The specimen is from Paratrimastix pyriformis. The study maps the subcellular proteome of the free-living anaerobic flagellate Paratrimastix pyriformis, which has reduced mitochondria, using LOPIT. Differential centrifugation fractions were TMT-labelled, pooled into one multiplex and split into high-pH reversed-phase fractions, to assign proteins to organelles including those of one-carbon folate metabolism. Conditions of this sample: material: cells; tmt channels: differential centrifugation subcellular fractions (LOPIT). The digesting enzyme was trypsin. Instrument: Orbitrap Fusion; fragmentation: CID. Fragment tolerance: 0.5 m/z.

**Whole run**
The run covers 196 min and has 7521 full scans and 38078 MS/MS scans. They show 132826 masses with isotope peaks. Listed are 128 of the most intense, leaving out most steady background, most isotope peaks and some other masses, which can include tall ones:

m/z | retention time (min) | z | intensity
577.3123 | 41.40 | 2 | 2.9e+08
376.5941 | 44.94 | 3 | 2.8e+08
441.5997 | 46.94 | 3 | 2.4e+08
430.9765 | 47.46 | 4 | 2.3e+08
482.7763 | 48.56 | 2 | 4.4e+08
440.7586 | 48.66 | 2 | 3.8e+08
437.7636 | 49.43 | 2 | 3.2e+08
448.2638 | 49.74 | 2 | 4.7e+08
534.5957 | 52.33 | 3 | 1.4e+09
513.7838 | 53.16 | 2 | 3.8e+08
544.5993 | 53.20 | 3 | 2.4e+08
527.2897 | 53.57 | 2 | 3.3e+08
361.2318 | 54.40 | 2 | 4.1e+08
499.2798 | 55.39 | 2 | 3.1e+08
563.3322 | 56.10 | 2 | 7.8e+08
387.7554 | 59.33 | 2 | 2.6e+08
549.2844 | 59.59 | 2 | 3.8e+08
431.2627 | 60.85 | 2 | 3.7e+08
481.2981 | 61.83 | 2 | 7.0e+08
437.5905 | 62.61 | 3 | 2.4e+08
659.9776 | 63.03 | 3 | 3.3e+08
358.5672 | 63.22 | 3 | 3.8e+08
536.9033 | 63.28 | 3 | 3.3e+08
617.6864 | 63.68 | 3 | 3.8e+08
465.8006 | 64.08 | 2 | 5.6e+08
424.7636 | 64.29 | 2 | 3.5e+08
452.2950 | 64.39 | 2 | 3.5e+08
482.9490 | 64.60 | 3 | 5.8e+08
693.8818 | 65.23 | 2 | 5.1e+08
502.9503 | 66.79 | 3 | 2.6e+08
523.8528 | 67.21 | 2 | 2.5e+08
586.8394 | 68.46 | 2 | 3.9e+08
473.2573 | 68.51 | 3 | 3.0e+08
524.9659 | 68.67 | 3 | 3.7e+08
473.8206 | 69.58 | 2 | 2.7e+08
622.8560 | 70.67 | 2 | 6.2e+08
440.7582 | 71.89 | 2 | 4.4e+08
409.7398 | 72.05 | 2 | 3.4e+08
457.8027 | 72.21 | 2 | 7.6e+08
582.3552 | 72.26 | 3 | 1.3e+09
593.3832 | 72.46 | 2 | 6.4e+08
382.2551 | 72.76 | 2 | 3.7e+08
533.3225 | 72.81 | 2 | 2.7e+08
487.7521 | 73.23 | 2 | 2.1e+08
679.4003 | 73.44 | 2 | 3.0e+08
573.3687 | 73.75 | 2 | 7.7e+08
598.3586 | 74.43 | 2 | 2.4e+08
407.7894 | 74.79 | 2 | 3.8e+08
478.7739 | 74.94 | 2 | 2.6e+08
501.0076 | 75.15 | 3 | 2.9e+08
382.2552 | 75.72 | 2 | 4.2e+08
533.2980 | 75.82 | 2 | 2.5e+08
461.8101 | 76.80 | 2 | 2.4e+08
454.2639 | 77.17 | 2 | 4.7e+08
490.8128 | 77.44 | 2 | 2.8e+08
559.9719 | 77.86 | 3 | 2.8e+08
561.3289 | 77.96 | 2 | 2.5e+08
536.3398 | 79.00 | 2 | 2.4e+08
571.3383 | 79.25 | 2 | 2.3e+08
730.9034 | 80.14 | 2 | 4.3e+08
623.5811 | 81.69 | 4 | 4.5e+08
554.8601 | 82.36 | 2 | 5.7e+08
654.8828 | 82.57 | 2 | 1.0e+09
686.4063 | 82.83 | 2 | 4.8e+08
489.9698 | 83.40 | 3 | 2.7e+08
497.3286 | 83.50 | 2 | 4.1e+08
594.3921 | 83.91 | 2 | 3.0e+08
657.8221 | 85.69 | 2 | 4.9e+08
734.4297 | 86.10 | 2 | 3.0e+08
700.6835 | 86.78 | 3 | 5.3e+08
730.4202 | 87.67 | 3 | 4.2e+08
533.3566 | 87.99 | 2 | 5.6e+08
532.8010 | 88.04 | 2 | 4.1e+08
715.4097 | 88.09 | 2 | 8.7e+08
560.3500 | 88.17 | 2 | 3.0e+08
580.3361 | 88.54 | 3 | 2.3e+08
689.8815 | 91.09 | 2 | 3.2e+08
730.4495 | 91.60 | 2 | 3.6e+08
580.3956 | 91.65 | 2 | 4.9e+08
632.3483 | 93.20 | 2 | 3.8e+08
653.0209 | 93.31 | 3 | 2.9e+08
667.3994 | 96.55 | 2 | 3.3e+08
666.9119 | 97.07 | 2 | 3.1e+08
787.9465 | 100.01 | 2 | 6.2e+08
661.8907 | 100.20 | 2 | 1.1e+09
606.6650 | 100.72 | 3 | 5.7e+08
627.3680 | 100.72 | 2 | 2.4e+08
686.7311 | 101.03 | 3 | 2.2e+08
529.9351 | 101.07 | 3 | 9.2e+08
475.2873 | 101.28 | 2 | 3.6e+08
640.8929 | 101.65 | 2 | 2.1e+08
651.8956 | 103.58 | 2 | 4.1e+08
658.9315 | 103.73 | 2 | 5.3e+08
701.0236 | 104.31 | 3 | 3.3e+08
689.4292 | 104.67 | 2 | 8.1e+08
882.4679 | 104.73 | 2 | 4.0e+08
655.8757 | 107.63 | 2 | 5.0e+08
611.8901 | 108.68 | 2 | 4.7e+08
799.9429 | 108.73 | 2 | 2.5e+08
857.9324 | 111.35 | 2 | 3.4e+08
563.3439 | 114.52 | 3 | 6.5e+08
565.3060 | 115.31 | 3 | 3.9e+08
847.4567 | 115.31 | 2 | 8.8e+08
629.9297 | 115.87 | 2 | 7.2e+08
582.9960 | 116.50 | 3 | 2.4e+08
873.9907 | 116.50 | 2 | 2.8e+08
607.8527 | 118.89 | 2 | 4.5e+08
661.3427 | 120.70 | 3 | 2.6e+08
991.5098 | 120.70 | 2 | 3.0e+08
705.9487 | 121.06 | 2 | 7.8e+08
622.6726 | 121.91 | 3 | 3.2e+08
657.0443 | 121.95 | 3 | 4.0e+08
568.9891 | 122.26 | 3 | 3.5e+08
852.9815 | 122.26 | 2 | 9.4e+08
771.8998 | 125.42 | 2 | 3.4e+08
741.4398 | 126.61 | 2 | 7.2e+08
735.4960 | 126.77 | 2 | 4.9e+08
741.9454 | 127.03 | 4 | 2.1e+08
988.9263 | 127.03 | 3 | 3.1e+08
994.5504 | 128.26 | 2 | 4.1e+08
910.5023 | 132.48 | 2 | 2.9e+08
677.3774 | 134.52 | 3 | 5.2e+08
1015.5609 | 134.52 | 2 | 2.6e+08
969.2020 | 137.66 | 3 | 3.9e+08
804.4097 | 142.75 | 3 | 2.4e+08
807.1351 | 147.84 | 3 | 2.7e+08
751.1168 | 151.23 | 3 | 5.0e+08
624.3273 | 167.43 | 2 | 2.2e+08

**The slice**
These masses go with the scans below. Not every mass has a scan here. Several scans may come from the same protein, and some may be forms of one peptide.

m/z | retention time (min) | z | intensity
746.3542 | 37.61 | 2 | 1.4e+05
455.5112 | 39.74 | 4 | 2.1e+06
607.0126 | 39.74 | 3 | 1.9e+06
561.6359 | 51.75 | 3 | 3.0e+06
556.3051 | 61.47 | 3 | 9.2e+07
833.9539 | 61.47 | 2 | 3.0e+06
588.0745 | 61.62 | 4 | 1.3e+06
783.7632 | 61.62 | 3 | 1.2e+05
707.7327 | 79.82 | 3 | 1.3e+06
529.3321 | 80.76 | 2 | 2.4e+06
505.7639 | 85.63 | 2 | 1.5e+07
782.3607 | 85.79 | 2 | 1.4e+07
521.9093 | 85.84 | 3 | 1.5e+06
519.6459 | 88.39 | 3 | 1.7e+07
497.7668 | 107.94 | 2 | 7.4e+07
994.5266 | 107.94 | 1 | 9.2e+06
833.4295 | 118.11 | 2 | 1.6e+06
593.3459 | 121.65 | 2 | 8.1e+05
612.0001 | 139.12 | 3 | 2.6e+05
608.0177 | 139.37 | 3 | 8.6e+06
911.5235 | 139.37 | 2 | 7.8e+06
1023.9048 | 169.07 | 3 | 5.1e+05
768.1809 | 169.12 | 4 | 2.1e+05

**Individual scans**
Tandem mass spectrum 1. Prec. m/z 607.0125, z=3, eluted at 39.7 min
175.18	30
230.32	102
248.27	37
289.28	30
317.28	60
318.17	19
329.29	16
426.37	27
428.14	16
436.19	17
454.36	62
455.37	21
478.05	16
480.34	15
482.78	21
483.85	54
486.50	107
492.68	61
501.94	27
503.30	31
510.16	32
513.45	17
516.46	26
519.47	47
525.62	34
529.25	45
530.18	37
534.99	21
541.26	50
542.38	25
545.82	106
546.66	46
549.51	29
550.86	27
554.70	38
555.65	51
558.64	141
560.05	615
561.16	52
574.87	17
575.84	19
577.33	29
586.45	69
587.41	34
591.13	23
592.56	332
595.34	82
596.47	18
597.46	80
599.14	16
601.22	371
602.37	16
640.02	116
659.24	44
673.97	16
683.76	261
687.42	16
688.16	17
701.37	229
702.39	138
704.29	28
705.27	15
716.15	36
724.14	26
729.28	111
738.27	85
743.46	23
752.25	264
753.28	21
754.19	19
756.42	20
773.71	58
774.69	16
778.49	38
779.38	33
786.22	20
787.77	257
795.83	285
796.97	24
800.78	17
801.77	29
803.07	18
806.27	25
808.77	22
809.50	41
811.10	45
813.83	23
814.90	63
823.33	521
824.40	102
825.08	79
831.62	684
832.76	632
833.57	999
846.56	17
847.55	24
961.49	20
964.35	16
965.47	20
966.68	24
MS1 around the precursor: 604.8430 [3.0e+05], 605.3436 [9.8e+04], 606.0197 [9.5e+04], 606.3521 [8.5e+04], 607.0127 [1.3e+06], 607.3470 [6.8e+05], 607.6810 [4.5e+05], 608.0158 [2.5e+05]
Proposed peptide: [TMT6plex]-SHSYGK[TMT6plex]PTGTVAR 99%
Peaks accounted for: y1 at 175.18; a1 at 289.28; b1 at 317.28; b2 at 454.36; b2 isotope at 455.37; y5 at 503.30; b3 at 541.26; y9²⁺ at 558.64; b6²⁺ at 560.05; parent-H2O³⁺ at 601.22; y10²⁺ at 640.02; y11²⁺ at 683.76; y7 at 701.37; b4 at 704.29; b4 isotope at 705.27; b10-H2O²⁺ or b10-NH3²⁺ at 729.28; b10²⁺ at 738.27; y12²⁺ at 752.25; b11²⁺ at 787.77; b12²⁺ at 823.33

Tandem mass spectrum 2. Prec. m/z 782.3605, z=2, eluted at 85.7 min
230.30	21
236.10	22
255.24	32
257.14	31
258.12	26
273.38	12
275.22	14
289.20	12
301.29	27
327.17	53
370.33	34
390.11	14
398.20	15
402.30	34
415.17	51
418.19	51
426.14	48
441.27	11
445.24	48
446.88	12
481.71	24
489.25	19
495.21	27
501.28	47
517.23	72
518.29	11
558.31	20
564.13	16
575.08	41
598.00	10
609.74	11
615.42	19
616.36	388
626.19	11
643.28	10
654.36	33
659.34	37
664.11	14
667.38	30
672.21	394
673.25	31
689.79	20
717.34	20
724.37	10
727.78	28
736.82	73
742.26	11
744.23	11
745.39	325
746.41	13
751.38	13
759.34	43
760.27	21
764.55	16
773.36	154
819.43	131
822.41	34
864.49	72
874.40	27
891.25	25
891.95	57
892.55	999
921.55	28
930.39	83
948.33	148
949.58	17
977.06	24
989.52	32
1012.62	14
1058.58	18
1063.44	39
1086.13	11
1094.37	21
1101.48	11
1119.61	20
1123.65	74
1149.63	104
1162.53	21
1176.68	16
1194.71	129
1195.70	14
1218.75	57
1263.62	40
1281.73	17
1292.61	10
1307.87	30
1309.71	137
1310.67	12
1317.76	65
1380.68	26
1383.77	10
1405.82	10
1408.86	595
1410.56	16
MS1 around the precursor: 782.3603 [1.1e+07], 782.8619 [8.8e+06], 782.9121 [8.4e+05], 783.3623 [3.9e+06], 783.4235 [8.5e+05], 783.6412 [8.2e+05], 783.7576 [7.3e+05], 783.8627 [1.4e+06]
Proposed peptide: [TMT6plex]-ATVDEFPC[Carbamidomethyl]C[Carbamidomethyl]VH 99%
Peaks accounted for: y2 at 255.24; b1 at 301.29; b2 at 402.30; y3 at 415.17; b3 at 501.28; y4 at 575.08; b4 at 616.36; y5 at 672.21; y5 isotope at 673.25; b5 at 745.39; b5 isotope at 746.41; parent-H2O²⁺ at 773.36; y6 at 819.43; a6 at 864.49; b6-H2O at 874.40; b6 at 892.55; y7-H2O at 930.39; y7 at 948.33; b7 at 989.52; y8 at 1063.44; b8 at 1149.63; y9 at 1162.53; y10 at 1263.62; b9 at 1309.71; b9 isotope at 1310.67; a10 at 1380.68; b10 at 1408.86

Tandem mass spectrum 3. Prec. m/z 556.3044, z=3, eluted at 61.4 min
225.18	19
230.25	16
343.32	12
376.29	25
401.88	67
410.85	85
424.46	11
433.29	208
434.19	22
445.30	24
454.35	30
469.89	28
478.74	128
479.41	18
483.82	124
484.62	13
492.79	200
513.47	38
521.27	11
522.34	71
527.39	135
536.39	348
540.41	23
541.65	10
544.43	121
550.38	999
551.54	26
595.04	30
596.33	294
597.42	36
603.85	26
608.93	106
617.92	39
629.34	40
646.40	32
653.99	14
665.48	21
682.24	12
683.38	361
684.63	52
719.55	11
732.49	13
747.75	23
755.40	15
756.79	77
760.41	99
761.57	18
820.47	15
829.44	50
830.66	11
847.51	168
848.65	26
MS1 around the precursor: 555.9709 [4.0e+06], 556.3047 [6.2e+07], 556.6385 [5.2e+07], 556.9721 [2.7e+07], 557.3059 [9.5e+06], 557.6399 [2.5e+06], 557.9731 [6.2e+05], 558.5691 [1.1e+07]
Proposed peptide: [TMT6plex]-LQTGMSHSYGK[TMT6plex] 99%
Peaks accounted for: y1 at 376.29; y5²⁺ at 410.85; y2 at 433.29; y2 isotope at 434.19; y6-H2O²⁺ at 445.30; b7-H2O²⁺ at 483.82; b7²⁺ at 492.79; b8-H2O²⁺ at 527.39; b8²⁺ at 536.39; a3 at 544.43; parent-H2O³⁺ at 550.38; y3 at 596.33; y3 isotope at 597.42; b9-H2O²⁺ at 608.93; b9²⁺ at 617.92; b4 at 629.34; b10²⁺ at 646.40; y4 at 683.38; b5 at 760.41; b5 isotope at 761.57; y5 at 820.47; b6-H2O at 829.44; b6 at 847.51; b6 isotope at 848.65

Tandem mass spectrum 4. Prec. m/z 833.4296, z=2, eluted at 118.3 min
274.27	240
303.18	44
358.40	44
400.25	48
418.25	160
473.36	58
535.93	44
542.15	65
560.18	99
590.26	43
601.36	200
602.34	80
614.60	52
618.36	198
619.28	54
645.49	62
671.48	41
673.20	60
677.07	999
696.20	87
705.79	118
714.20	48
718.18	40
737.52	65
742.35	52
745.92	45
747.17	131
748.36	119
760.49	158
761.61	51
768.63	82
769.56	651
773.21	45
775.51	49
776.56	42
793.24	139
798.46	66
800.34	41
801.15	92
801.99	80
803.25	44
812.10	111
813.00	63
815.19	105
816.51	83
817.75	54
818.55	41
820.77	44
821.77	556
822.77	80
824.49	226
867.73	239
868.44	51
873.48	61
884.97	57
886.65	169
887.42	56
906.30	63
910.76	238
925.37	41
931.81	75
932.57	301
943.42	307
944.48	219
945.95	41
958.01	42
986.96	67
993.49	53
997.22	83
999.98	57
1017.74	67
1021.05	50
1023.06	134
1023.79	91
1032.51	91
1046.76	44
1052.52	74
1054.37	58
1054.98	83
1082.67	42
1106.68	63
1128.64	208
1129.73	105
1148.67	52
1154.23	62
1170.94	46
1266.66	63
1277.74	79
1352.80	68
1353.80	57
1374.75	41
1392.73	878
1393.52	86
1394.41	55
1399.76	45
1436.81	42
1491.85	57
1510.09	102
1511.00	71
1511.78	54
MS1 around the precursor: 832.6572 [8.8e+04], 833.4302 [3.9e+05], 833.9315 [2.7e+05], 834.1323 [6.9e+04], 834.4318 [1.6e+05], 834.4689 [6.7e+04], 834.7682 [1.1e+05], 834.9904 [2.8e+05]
Proposed peptide: [TMT6plex]-GLC[Carbamidomethyl]LSLSGMEDVR 99%
Peaks accounted for: y2 at 274.27; b2 at 400.25; b3 at 560.18; a4 at 645.49; b5-H2O at 742.35; b5 at 760.49; b5 isotope at 761.61; y7-H2O at 775.51; y7 at 793.24; parent-H2O²⁺ at 824.49; b6 at 873.48; a7 at 932.57; y9 at 993.49; b8 at 1017.74; y10 at 1106.68; b9 at 1148.67; y11 at 1266.66; b10 at 1277.74; b11-H2O at 1374.75; b11 at 1392.73; b12 at 1491.85

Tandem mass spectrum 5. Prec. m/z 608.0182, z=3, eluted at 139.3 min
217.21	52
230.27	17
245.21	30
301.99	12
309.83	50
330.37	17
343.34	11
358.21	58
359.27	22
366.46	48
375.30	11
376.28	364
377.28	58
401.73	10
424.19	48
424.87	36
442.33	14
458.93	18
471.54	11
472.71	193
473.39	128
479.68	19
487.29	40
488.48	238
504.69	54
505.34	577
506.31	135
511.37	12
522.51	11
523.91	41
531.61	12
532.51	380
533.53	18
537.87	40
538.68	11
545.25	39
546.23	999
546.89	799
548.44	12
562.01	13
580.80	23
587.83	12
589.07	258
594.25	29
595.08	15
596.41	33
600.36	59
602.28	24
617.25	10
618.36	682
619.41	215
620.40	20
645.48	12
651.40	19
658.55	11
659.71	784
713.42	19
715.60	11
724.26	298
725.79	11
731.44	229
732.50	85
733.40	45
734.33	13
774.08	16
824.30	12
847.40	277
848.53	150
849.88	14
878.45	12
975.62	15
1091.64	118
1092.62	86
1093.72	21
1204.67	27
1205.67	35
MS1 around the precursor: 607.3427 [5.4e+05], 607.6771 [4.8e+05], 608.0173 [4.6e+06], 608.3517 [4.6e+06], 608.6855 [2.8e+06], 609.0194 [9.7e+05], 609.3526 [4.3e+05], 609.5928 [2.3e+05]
Proposed peptide: [TMT6plex]-IVC[Carbamidomethyl]MNPFIIEK[TMT6plex] 99%
Peaks accounted for: y3²⁺ at 309.83; y1-H2O at 358.21; y4²⁺ at 366.46; y1 at 376.28; y1 isotope at 377.28; b6²⁺ at 472.71; y2-H2O at 487.29; y6²⁺ at 488.48; y2 at 505.34; y2 isotope at 506.31; y7²⁺ at 545.25; b7²⁺ at 546.23; y3-H2O at 600.36; y3 at 618.36; y3 isotope at 619.41; b9²⁺ at 659.71; b10²⁺ at 724.26; y4 at 731.44; y4 isotope at 732.50; b4 at 733.40; b4 isotope at 734.33; b5 at 847.40; b5 isotope at 848.53; y6 at 975.62; b7 at 1091.64; b7 isotope at 1092.62; b8 at 1204.67

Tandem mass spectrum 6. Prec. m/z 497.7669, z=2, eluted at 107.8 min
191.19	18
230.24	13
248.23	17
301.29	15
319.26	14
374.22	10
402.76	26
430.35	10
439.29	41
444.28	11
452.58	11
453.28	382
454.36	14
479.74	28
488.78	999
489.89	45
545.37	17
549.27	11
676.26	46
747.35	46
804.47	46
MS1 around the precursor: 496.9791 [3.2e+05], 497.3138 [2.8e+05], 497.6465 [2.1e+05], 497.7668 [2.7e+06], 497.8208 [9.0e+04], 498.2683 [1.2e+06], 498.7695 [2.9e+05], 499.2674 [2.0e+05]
Proposed peptide: [TMT6plex]-MALMAGTA 99%
Peaks accounted for: parent-H2O²⁺ at 488.78; b4 at 676.26; b5 at 747.35; b6 at 804.47

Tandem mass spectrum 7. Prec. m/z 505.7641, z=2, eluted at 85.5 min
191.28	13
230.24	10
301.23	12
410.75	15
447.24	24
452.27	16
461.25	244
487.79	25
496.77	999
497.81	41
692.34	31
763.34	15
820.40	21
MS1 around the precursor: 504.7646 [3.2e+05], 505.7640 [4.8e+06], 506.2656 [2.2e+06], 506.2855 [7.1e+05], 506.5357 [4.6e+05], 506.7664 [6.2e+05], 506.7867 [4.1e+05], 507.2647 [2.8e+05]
Relative to scan 6, the neutral mass is about 15.99 Da heavier. Moved by the same mass: scan 6's b4 to 692.34, b5 to 763.34, b6 to 820.40.
Proposed peptide: [TMT6plex]-M[Oxidation]ALMAGTA 55%; alternatively [TMT6plex]-MALM[Oxidation]AGTA 35%
The fragments leave the site open.
Peaks accounted for (first sequence): y4-H2O at 301.23; b7²⁺ at 461.25; parent-H2O²⁺ at 496.77; b4 at 692.34; b5 at 763.34; b6 at 820.40

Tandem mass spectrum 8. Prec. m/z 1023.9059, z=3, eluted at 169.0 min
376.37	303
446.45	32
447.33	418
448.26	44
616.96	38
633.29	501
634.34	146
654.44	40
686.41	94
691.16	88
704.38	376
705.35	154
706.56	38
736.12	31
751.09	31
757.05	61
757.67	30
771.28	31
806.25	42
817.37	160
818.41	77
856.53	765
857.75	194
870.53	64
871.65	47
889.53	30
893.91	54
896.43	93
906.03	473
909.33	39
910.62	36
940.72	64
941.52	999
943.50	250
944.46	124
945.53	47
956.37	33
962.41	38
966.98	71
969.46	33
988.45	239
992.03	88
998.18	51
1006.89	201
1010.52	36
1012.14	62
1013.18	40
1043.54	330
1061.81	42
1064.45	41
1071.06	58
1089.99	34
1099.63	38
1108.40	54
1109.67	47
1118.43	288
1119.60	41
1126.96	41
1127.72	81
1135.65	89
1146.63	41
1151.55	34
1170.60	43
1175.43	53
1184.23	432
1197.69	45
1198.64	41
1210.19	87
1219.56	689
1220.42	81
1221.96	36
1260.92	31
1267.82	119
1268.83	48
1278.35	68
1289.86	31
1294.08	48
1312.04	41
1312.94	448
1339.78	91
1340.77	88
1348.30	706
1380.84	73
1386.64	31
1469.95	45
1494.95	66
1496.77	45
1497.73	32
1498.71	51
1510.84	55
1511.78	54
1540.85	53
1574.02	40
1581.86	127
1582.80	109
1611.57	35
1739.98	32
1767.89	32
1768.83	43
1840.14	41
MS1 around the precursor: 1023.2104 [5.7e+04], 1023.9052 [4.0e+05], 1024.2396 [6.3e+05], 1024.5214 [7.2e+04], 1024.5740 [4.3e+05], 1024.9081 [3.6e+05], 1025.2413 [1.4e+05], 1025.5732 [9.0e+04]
Proposed peptide: [TMT6plex]-SQLQAVSPNITQDQALESLLAWAK[TMT6plex] 99%
Peaks accounted for: y1 at 376.37; y2 at 447.33; y2 isotope at 448.26; y3 at 633.29; y3 isotope at 634.34; b4 at 686.41; y4 at 704.38; y4 isotope at 705.35; y5 at 817.37; y5 isotope at 818.41; b6 at 856.53; b14²⁺ at 870.53; b15²⁺ at 906.03; b7 at 943.50; b7 isotope at 944.46; y16-H2O²⁺ or y16-NH3²⁺ at 1006.89; b19-H2O²⁺ at 1118.43; y8 at 1146.63; b21-H2O²⁺ at 1210.19; b21²⁺ at 1219.56; b10 at 1267.82; b10 isotope at 1268.83; b12 at 1496.77; b12 isotope at 1497.73; y12 at 1574.02; b14 at 1739.98

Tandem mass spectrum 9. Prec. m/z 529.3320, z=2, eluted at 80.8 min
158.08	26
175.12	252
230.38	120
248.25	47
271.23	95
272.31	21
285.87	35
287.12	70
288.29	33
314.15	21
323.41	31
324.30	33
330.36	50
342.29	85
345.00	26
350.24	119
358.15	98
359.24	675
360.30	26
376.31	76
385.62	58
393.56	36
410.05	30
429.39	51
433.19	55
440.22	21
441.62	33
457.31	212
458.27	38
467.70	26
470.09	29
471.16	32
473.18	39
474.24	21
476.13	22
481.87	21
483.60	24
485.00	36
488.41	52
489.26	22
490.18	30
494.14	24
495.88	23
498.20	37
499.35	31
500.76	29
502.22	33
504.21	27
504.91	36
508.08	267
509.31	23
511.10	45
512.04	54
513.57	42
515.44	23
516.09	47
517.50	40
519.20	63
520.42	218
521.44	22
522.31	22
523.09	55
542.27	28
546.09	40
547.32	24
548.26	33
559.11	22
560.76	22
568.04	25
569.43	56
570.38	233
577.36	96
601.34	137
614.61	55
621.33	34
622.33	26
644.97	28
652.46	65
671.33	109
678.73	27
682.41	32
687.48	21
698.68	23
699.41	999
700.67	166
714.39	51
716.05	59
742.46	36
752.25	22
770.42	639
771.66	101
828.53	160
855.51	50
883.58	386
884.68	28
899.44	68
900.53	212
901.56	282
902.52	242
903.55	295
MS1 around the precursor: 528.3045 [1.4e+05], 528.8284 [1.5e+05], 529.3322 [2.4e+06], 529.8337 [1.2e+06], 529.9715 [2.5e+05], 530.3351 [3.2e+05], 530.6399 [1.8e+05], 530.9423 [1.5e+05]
Proposed peptide: [TMT6plex]-GAVIEALR 99%
Peaks accounted for: y1-NH3 at 158.08; y1 at 175.12; y2-NH3 at 271.23; b1 at 287.12; b2 at 358.15; y3 at 359.24; y3 isotope at 360.30; a3 at 429.39; b3 at 457.31; b3 isotope at 458.27; parent-H2O²⁺ at 520.42; b4 at 570.38; y5 at 601.34; b5 at 699.41; b6 at 770.42; b7 at 883.58; b7 isotope at 884.68

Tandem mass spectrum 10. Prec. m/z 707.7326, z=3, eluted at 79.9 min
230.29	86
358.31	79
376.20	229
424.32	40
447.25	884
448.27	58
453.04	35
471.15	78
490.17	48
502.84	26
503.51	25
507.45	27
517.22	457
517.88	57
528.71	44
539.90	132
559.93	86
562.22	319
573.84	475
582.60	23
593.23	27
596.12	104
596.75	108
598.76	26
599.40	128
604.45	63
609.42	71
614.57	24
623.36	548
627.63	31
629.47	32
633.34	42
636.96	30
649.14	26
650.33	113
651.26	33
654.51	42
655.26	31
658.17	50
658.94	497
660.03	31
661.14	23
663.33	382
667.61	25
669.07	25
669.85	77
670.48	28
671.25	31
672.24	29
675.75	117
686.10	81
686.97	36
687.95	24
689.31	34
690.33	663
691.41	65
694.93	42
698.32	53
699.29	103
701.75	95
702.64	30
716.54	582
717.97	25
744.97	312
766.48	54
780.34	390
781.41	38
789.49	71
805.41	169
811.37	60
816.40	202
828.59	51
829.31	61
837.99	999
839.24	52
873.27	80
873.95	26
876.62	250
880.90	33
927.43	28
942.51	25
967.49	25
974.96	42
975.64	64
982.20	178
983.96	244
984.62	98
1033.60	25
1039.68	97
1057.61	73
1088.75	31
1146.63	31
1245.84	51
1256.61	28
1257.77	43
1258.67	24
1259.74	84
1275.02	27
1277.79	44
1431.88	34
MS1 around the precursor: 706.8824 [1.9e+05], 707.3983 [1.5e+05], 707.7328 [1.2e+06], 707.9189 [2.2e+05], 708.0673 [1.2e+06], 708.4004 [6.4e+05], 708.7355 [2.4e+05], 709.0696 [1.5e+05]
Proposed peptide: [TMT6plex]-MEK[TMT6plex]GEIVADGAN[Deamidated]AK[TMT6plex] 99%
Peaks accounted for: y1 at 376.20; y2 at 447.25; y2 isotope at 448.27; b2 at 490.17; b5²⁺ at 517.22; y3 at 562.22; b6²⁺ at 573.84; y10²⁺ at 609.42; b7²⁺ at 623.36; y4 at 633.34; b8-NH3²⁺ or b8-H2O²⁺ at 650.33; b8²⁺ at 658.94; y5 at 690.33; y5 isotope at 691.41; parent-H2O³⁺ at 701.75; b9²⁺ at 716.54; b10²⁺ at 744.97; b11²⁺ at 780.34; y6 at 805.41; y12²⁺ at 816.40; b12²⁺ at 837.99; b13²⁺ at 873.27; y13²⁺ at 880.90; b5 at 1033.60; b6 at 1146.63; y11-H2O at 1256.61; b9 at 1431.88

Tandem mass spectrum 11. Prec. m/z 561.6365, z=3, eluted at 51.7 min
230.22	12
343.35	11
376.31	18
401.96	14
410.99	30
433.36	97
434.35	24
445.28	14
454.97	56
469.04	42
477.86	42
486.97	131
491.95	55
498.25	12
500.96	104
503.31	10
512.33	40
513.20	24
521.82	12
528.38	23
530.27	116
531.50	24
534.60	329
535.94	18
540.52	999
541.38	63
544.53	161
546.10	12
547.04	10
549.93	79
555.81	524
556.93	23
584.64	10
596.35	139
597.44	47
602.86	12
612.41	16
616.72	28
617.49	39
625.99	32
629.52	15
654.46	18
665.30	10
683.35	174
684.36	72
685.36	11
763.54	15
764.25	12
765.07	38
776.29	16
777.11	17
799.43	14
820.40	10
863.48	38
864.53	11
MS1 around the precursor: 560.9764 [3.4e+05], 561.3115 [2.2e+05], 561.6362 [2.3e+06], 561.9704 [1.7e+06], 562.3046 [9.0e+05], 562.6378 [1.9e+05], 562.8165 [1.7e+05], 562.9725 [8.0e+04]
Against scan 3, the neutral mass is about 16.00 Da heavier. The peaks in common include that scan's y2, y3, y4 and y5²⁺. Moved by the same mass, divided by the ion's charge: scan 3's b6 to 863.48, b7²⁺ to 500.96, b8²⁺ to 544.53, b9²⁺ to 625.99.
Proposed peptide: [TMT6plex]-LQTGM[Oxidation]SHSYGK[TMT6plex] 99%
Peaks accounted for: y5²⁺ at 410.99; y2 at 433.36; y2 isotope at 434.35; b7-H2O²⁺ at 491.95; b7²⁺ at 500.96; b8²⁺ at 544.53; parent-H2O³⁺ at 555.81; y3 at 596.35; y3 isotope at 597.44; b9²⁺ at 625.99; y4 at 683.35; y4 isotope at 684.36; b6 at 863.48; b6 isotope at 864.53

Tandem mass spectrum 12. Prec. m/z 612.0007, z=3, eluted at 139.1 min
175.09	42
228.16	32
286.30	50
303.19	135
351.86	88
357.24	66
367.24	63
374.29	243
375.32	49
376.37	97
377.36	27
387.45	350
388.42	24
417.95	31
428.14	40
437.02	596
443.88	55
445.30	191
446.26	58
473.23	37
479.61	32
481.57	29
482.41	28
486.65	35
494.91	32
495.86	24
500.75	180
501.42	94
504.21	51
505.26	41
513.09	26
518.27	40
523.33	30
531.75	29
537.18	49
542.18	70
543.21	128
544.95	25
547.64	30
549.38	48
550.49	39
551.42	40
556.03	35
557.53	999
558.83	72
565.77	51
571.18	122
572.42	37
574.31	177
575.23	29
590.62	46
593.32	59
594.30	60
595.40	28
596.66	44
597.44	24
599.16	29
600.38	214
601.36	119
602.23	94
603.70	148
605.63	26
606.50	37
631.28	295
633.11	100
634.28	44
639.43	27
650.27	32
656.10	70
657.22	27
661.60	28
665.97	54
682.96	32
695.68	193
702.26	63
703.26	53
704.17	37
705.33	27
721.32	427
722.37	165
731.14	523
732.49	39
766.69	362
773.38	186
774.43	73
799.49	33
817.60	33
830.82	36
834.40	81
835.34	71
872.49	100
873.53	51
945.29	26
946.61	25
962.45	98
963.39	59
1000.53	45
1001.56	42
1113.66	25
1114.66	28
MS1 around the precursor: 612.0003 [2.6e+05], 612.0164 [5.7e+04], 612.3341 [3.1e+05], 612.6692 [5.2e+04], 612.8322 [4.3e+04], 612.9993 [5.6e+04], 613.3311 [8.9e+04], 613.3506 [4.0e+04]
Proposed peptide: [TMT6plex]-AAAQMAVQLFEAAQR 99%
Peaks accounted for: y1 at 175.09; y2 at 303.19; b5²⁺ at 351.86; y3-NH3 at 357.24; y3 at 374.29; y3 isotope at 375.32; b6²⁺ at 387.45; b7²⁺ at 437.02; y4 at 445.30; y4 isotope at 446.26; b8²⁺ at 500.75; b9²⁺ at 557.53; y5 at 574.31; y5 isotope at 575.23; b10²⁺ at 631.28; b11²⁺ at 695.68; y6 at 721.32; y6 isotope at 722.37; b12²⁺ at 731.14; b13²⁺ at 766.69; b6 at 773.38; b6 isotope at 774.43; y7 at 834.40; b7 at 872.49; b7 isotope at 873.53; y8 at 962.45; y8 isotope at 963.39; b8 at 1000.53; b9 at 1113.66

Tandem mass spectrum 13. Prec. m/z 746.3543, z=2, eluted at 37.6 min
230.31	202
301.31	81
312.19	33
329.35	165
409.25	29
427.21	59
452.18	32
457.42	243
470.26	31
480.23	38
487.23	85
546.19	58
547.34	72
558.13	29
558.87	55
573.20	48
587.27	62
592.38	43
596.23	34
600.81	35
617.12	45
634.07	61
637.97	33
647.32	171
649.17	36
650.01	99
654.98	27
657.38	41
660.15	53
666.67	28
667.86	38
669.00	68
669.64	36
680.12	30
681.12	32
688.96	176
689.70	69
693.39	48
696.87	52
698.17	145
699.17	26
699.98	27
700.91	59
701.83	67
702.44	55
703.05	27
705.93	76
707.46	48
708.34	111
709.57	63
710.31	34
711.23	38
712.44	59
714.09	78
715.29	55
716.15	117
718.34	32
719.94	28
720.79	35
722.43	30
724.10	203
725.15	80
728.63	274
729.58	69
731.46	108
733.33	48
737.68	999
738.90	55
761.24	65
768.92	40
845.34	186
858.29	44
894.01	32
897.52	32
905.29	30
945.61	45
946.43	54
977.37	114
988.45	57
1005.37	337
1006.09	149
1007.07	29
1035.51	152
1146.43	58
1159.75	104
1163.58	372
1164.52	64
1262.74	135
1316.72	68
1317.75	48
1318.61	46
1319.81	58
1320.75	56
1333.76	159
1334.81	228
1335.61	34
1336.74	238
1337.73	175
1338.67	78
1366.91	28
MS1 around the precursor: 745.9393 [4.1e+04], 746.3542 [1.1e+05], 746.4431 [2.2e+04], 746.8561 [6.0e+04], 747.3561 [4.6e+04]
Proposed peptide: [TMT6plex]-VQC[Carbamidomethyl]NNC[Carbamidomethyl]PGTGR 99%
Peaks accounted for: a1 at 301.31; b1 at 329.35; b2 at 457.42; y5 at 487.23; y6 at 647.32; b4 at 731.46; parent-H2O²⁺ at 737.68; b6-NH3 at 988.45; b6 at 1005.37; y9 at 1035.51; b8 at 1159.75; y10 at 1163.58; y10 isotope at 1164.52

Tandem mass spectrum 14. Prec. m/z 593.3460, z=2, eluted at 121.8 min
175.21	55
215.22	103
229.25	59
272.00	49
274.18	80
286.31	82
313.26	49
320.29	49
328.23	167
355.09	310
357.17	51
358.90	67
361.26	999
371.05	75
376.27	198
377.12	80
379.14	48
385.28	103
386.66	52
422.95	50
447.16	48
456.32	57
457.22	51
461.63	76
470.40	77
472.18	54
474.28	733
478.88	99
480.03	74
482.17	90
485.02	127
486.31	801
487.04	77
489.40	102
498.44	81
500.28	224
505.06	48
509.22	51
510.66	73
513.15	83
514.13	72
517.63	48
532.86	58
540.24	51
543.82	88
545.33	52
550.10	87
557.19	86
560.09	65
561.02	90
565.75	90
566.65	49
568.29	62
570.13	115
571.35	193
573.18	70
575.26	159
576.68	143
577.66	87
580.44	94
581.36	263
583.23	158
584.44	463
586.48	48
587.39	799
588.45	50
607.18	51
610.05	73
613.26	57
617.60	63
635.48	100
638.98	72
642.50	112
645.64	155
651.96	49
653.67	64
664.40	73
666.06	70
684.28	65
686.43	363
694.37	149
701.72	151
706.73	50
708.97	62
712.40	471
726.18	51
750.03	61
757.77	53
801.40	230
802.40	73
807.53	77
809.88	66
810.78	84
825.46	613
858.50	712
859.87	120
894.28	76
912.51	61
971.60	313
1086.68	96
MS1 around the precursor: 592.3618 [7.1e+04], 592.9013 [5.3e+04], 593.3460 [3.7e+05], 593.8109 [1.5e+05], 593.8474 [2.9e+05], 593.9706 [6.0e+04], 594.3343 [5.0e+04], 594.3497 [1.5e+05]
Proposed peptide: VDIGDVLISVR 99%
Peaks accounted for: y1 at 175.21; b2 at 215.22; y2 at 274.18; b3 at 328.23; a4 at 357.17; y3 at 361.26; b4 at 385.28; y4-H2O at 456.32; y4 at 474.28; b5-H2O at 482.17; y9²⁺ at 486.31; b5 at 500.28; y10²⁺ at 543.82; a6 at 571.35; b6-H2O at 581.36; parent-H2O²⁺ at 584.44; y5 at 587.39; y5 isotope at 588.45; y6 at 686.43; b7-H2O at 694.37; b7 at 712.40; y7 at 801.40; y7 isotope at 802.40; b8-H2O at 807.53; b8 at 825.46; y8 at 858.50; b9 at 912.51; y9 at 971.60; y10 at 1086.68

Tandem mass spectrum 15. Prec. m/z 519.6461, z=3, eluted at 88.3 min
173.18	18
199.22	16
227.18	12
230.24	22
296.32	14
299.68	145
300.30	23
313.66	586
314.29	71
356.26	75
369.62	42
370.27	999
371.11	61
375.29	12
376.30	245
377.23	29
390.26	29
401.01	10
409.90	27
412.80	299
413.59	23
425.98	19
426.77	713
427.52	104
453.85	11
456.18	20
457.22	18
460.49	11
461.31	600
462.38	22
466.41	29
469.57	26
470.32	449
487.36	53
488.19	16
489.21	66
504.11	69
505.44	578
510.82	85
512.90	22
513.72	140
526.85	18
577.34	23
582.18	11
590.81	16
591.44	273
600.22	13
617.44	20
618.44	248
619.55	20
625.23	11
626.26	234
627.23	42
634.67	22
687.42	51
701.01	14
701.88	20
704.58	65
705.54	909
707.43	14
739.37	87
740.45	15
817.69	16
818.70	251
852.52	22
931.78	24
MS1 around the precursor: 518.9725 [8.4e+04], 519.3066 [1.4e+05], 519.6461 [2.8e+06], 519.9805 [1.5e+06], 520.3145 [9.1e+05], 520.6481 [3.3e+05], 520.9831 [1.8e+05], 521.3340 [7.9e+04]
Proposed peptide: [TMT6plex]-C[Carbamidomethyl]VHLISLEK[TMT6plex] 99%
Peaks accounted for: b3²⁺ at 313.66; b4²⁺ at 370.27; y1 at 376.30; y1 isotope at 377.23; b1 at 390.26; y5²⁺ at 409.90; b5²⁺ at 426.77; a2 at 461.31; y6²⁺ at 466.41; b6²⁺ at 470.32; y2-H2O at 487.36; y2-H2O isotope at 488.19; b2 at 489.21; y2 at 505.44; parent-H2O³⁺ at 513.72; b8²⁺ at 591.44; y3 at 618.44; y3 isotope at 619.55; b3 at 626.26; b3 isotope at 627.23; y4-H2O at 687.42; y4 at 705.54; b4 at 739.37; b4 isotope at 740.45; y5 at 818.70; b5 at 852.52; y6 at 931.78

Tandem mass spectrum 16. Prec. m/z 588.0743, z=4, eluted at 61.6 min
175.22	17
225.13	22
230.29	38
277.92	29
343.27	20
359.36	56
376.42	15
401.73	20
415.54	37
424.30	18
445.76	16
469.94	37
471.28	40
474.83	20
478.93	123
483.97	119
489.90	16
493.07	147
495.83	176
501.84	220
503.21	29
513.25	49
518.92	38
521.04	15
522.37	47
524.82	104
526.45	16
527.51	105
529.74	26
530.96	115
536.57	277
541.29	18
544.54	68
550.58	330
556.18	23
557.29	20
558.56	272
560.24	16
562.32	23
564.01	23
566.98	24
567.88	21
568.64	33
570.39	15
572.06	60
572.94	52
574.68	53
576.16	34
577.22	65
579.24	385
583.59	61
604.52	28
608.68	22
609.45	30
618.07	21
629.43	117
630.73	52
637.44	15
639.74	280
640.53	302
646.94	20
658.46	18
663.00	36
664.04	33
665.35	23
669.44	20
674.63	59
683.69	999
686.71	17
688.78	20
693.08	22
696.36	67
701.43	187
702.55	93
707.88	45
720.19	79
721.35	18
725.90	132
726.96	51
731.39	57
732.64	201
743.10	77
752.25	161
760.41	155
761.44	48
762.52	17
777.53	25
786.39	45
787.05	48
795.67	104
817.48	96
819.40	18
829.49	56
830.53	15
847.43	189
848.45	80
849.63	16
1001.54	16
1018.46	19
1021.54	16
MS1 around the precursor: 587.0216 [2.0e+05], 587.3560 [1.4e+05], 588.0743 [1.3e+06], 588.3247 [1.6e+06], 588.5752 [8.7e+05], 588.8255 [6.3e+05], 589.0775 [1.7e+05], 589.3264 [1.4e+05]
Relative to scan 1, the neutral mass is about 530.25 Da heavier. Recurring here: that scan's y5, y7, y9²⁺, y10²⁺, y11²⁺ and y12²⁺. Moved by the same mass: scan 1's b1 to 847.43 (b6 here).
Proposed peptide: [TMT6plex]-LQTGMSHSYGK[TMT6plex]PTGTVAR 99%
Peaks accounted for: b1 at 343.27; b2 at 471.28; b7²⁺ at 493.07; y12³⁺ at 501.84; y5 at 503.21; y13³⁺ at 530.96; b8²⁺ at 536.57; b11³⁺ at 550.58; y9²⁺ at 558.56; b4 at 629.43; y10²⁺ at 639.74; y11²⁺ at 683.69; y7 at 701.43; y7 isotope at 702.55; b17³⁺ at 725.90; y12²⁺ at 752.25; b5 at 760.41; b5 isotope at 761.44; y13²⁺ at 795.67; b6-H2O at 829.49; b6-H2O isotope at 830.53; b6 at 847.43; b6 isotope at 848.45

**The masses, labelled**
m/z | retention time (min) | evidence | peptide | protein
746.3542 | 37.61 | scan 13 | [TMT6plex]-VQC[Carbamidomethyl]NNC[Carbamidomethyl]PGTGR | Uncharacterized protein (A0ABQ8UCA6)
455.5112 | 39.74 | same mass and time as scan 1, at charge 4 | [TMT6plex]-SHSYGK[TMT6plex]PTGTVAR | 60S ribosomal protein L10 (A0ABQ8UHV8)
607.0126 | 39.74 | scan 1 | [TMT6plex]-SHSYGK[TMT6plex]PTGTVAR | 60S ribosomal protein L10 (A0ABQ8UHV8)
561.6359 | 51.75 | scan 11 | [TMT6plex]-LQTGM[Oxidation]SHSYGK[TMT6plex] | 60S ribosomal protein L10 (A0ABQ8UHV8)
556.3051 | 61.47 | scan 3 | [TMT6plex]-LQTGMSHSYGK[TMT6plex] | 60S ribosomal protein L10 (A0ABQ8UHV8)
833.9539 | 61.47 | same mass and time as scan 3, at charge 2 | [TMT6plex]-LQTGMSHSYGK[TMT6plex] | 60S ribosomal protein L10 (A0ABQ8UHV8)
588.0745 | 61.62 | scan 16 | [TMT6plex]-LQTGMSHSYGK[TMT6plex]PTGTVAR | 60S ribosomal protein L10 (A0ABQ8UHV8)
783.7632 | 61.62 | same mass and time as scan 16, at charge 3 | [TMT6plex]-LQTGMSHSYGK[TMT6plex]PTGTVAR | 60S ribosomal protein L10 (A0ABQ8UHV8)
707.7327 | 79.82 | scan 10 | [TMT6plex]-MEK[TMT6plex]GEIVADGAN[Deamidated]AK[TMT6plex] | 60S ribosomal protein L10 (A0ABQ8UHV8)
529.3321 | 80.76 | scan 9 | [TMT6plex]-GAVIEALR | 60S ribosomal protein L10 (A0ABQ8UHV8)
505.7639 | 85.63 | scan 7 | [TMT6plex]-M[Oxidation]ALMAGTA (site uncertain) | 60S ribosomal protein L10 (A0ABQ8UHV8)
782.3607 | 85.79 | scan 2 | [TMT6plex]-ATVDEFPC[Carbamidomethyl]C[Carbamidomethyl]VH | 60S ribosomal protein L10 (A0ABQ8UHV8)
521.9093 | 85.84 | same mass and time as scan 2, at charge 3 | [TMT6plex]-ATVDEFPC[Carbamidomethyl]C[Carbamidomethyl]VH | 60S ribosomal protein L10 (A0ABQ8UHV8)
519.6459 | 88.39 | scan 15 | [TMT6plex]-C[Carbamidomethyl]VHLISLEK[TMT6plex] | 60S ribosomal protein L10 (A0ABQ8UHV8)
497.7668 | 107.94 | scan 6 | [TMT6plex]-MALMAGTA | 60S ribosomal protein L10 (A0ABQ8UHV8)
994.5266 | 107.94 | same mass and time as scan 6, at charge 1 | [TMT6plex]-MALMAGTA | 60S ribosomal protein L10 (A0ABQ8UHV8)
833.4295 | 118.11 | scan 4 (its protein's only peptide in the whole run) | [TMT6plex]-GLC[Carbamidomethyl]LSLSGMEDVR | N-acetyl-D-glucosamine kinase (A0ABQ8UPH5) (rests on one peptide)
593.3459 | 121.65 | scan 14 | VDIGDVLISVR | 60S ribosomal protein L10 (A0ABQ8UHV8)
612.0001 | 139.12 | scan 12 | [TMT6plex]-AAAQMAVQLFEAAQR | Ubiquitin-like domain-containing protein (A0ABQ8UVD6)
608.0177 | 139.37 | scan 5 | [TMT6plex]-IVC[Carbamidomethyl]MNPFIIEK[TMT6plex] | 60S ribosomal protein L10 (A0ABQ8UHV8)
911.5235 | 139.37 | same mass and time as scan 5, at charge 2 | [TMT6plex]-IVC[Carbamidomethyl]MNPFIIEK[TMT6plex] | 60S ribosomal protein L10 (A0ABQ8UHV8)
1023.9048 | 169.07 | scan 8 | [TMT6plex]-SQLQAVSPNITQDQALESLLAWAK[TMT6plex] | Uncharacterized protein (A0ABQ8UCA6)
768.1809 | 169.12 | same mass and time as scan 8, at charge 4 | [TMT6plex]-SQLQAVSPNITQDQALESLLAWAK[TMT6plex] | Uncharacterized protein (A0ABQ8UCA6)

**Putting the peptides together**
- Scans 1, 2, 3, 5, 6, 7, 9, 10, 11, 14, 15 and 16: 10 peptides of 60S ribosomal protein L10 (PAPYR_5334, A0ABQ8UHV8). These scans cover residues 41-57, 111-139, 146-153, 185-209 and 211-218 of its 218 residues.
- Scans 8 and 13: 2 peptides of Uncharacterized protein (PAPYR_7724, A0ABQ8UCA6). These scans cover residues 108-131 and 228-238 of its 492 residues.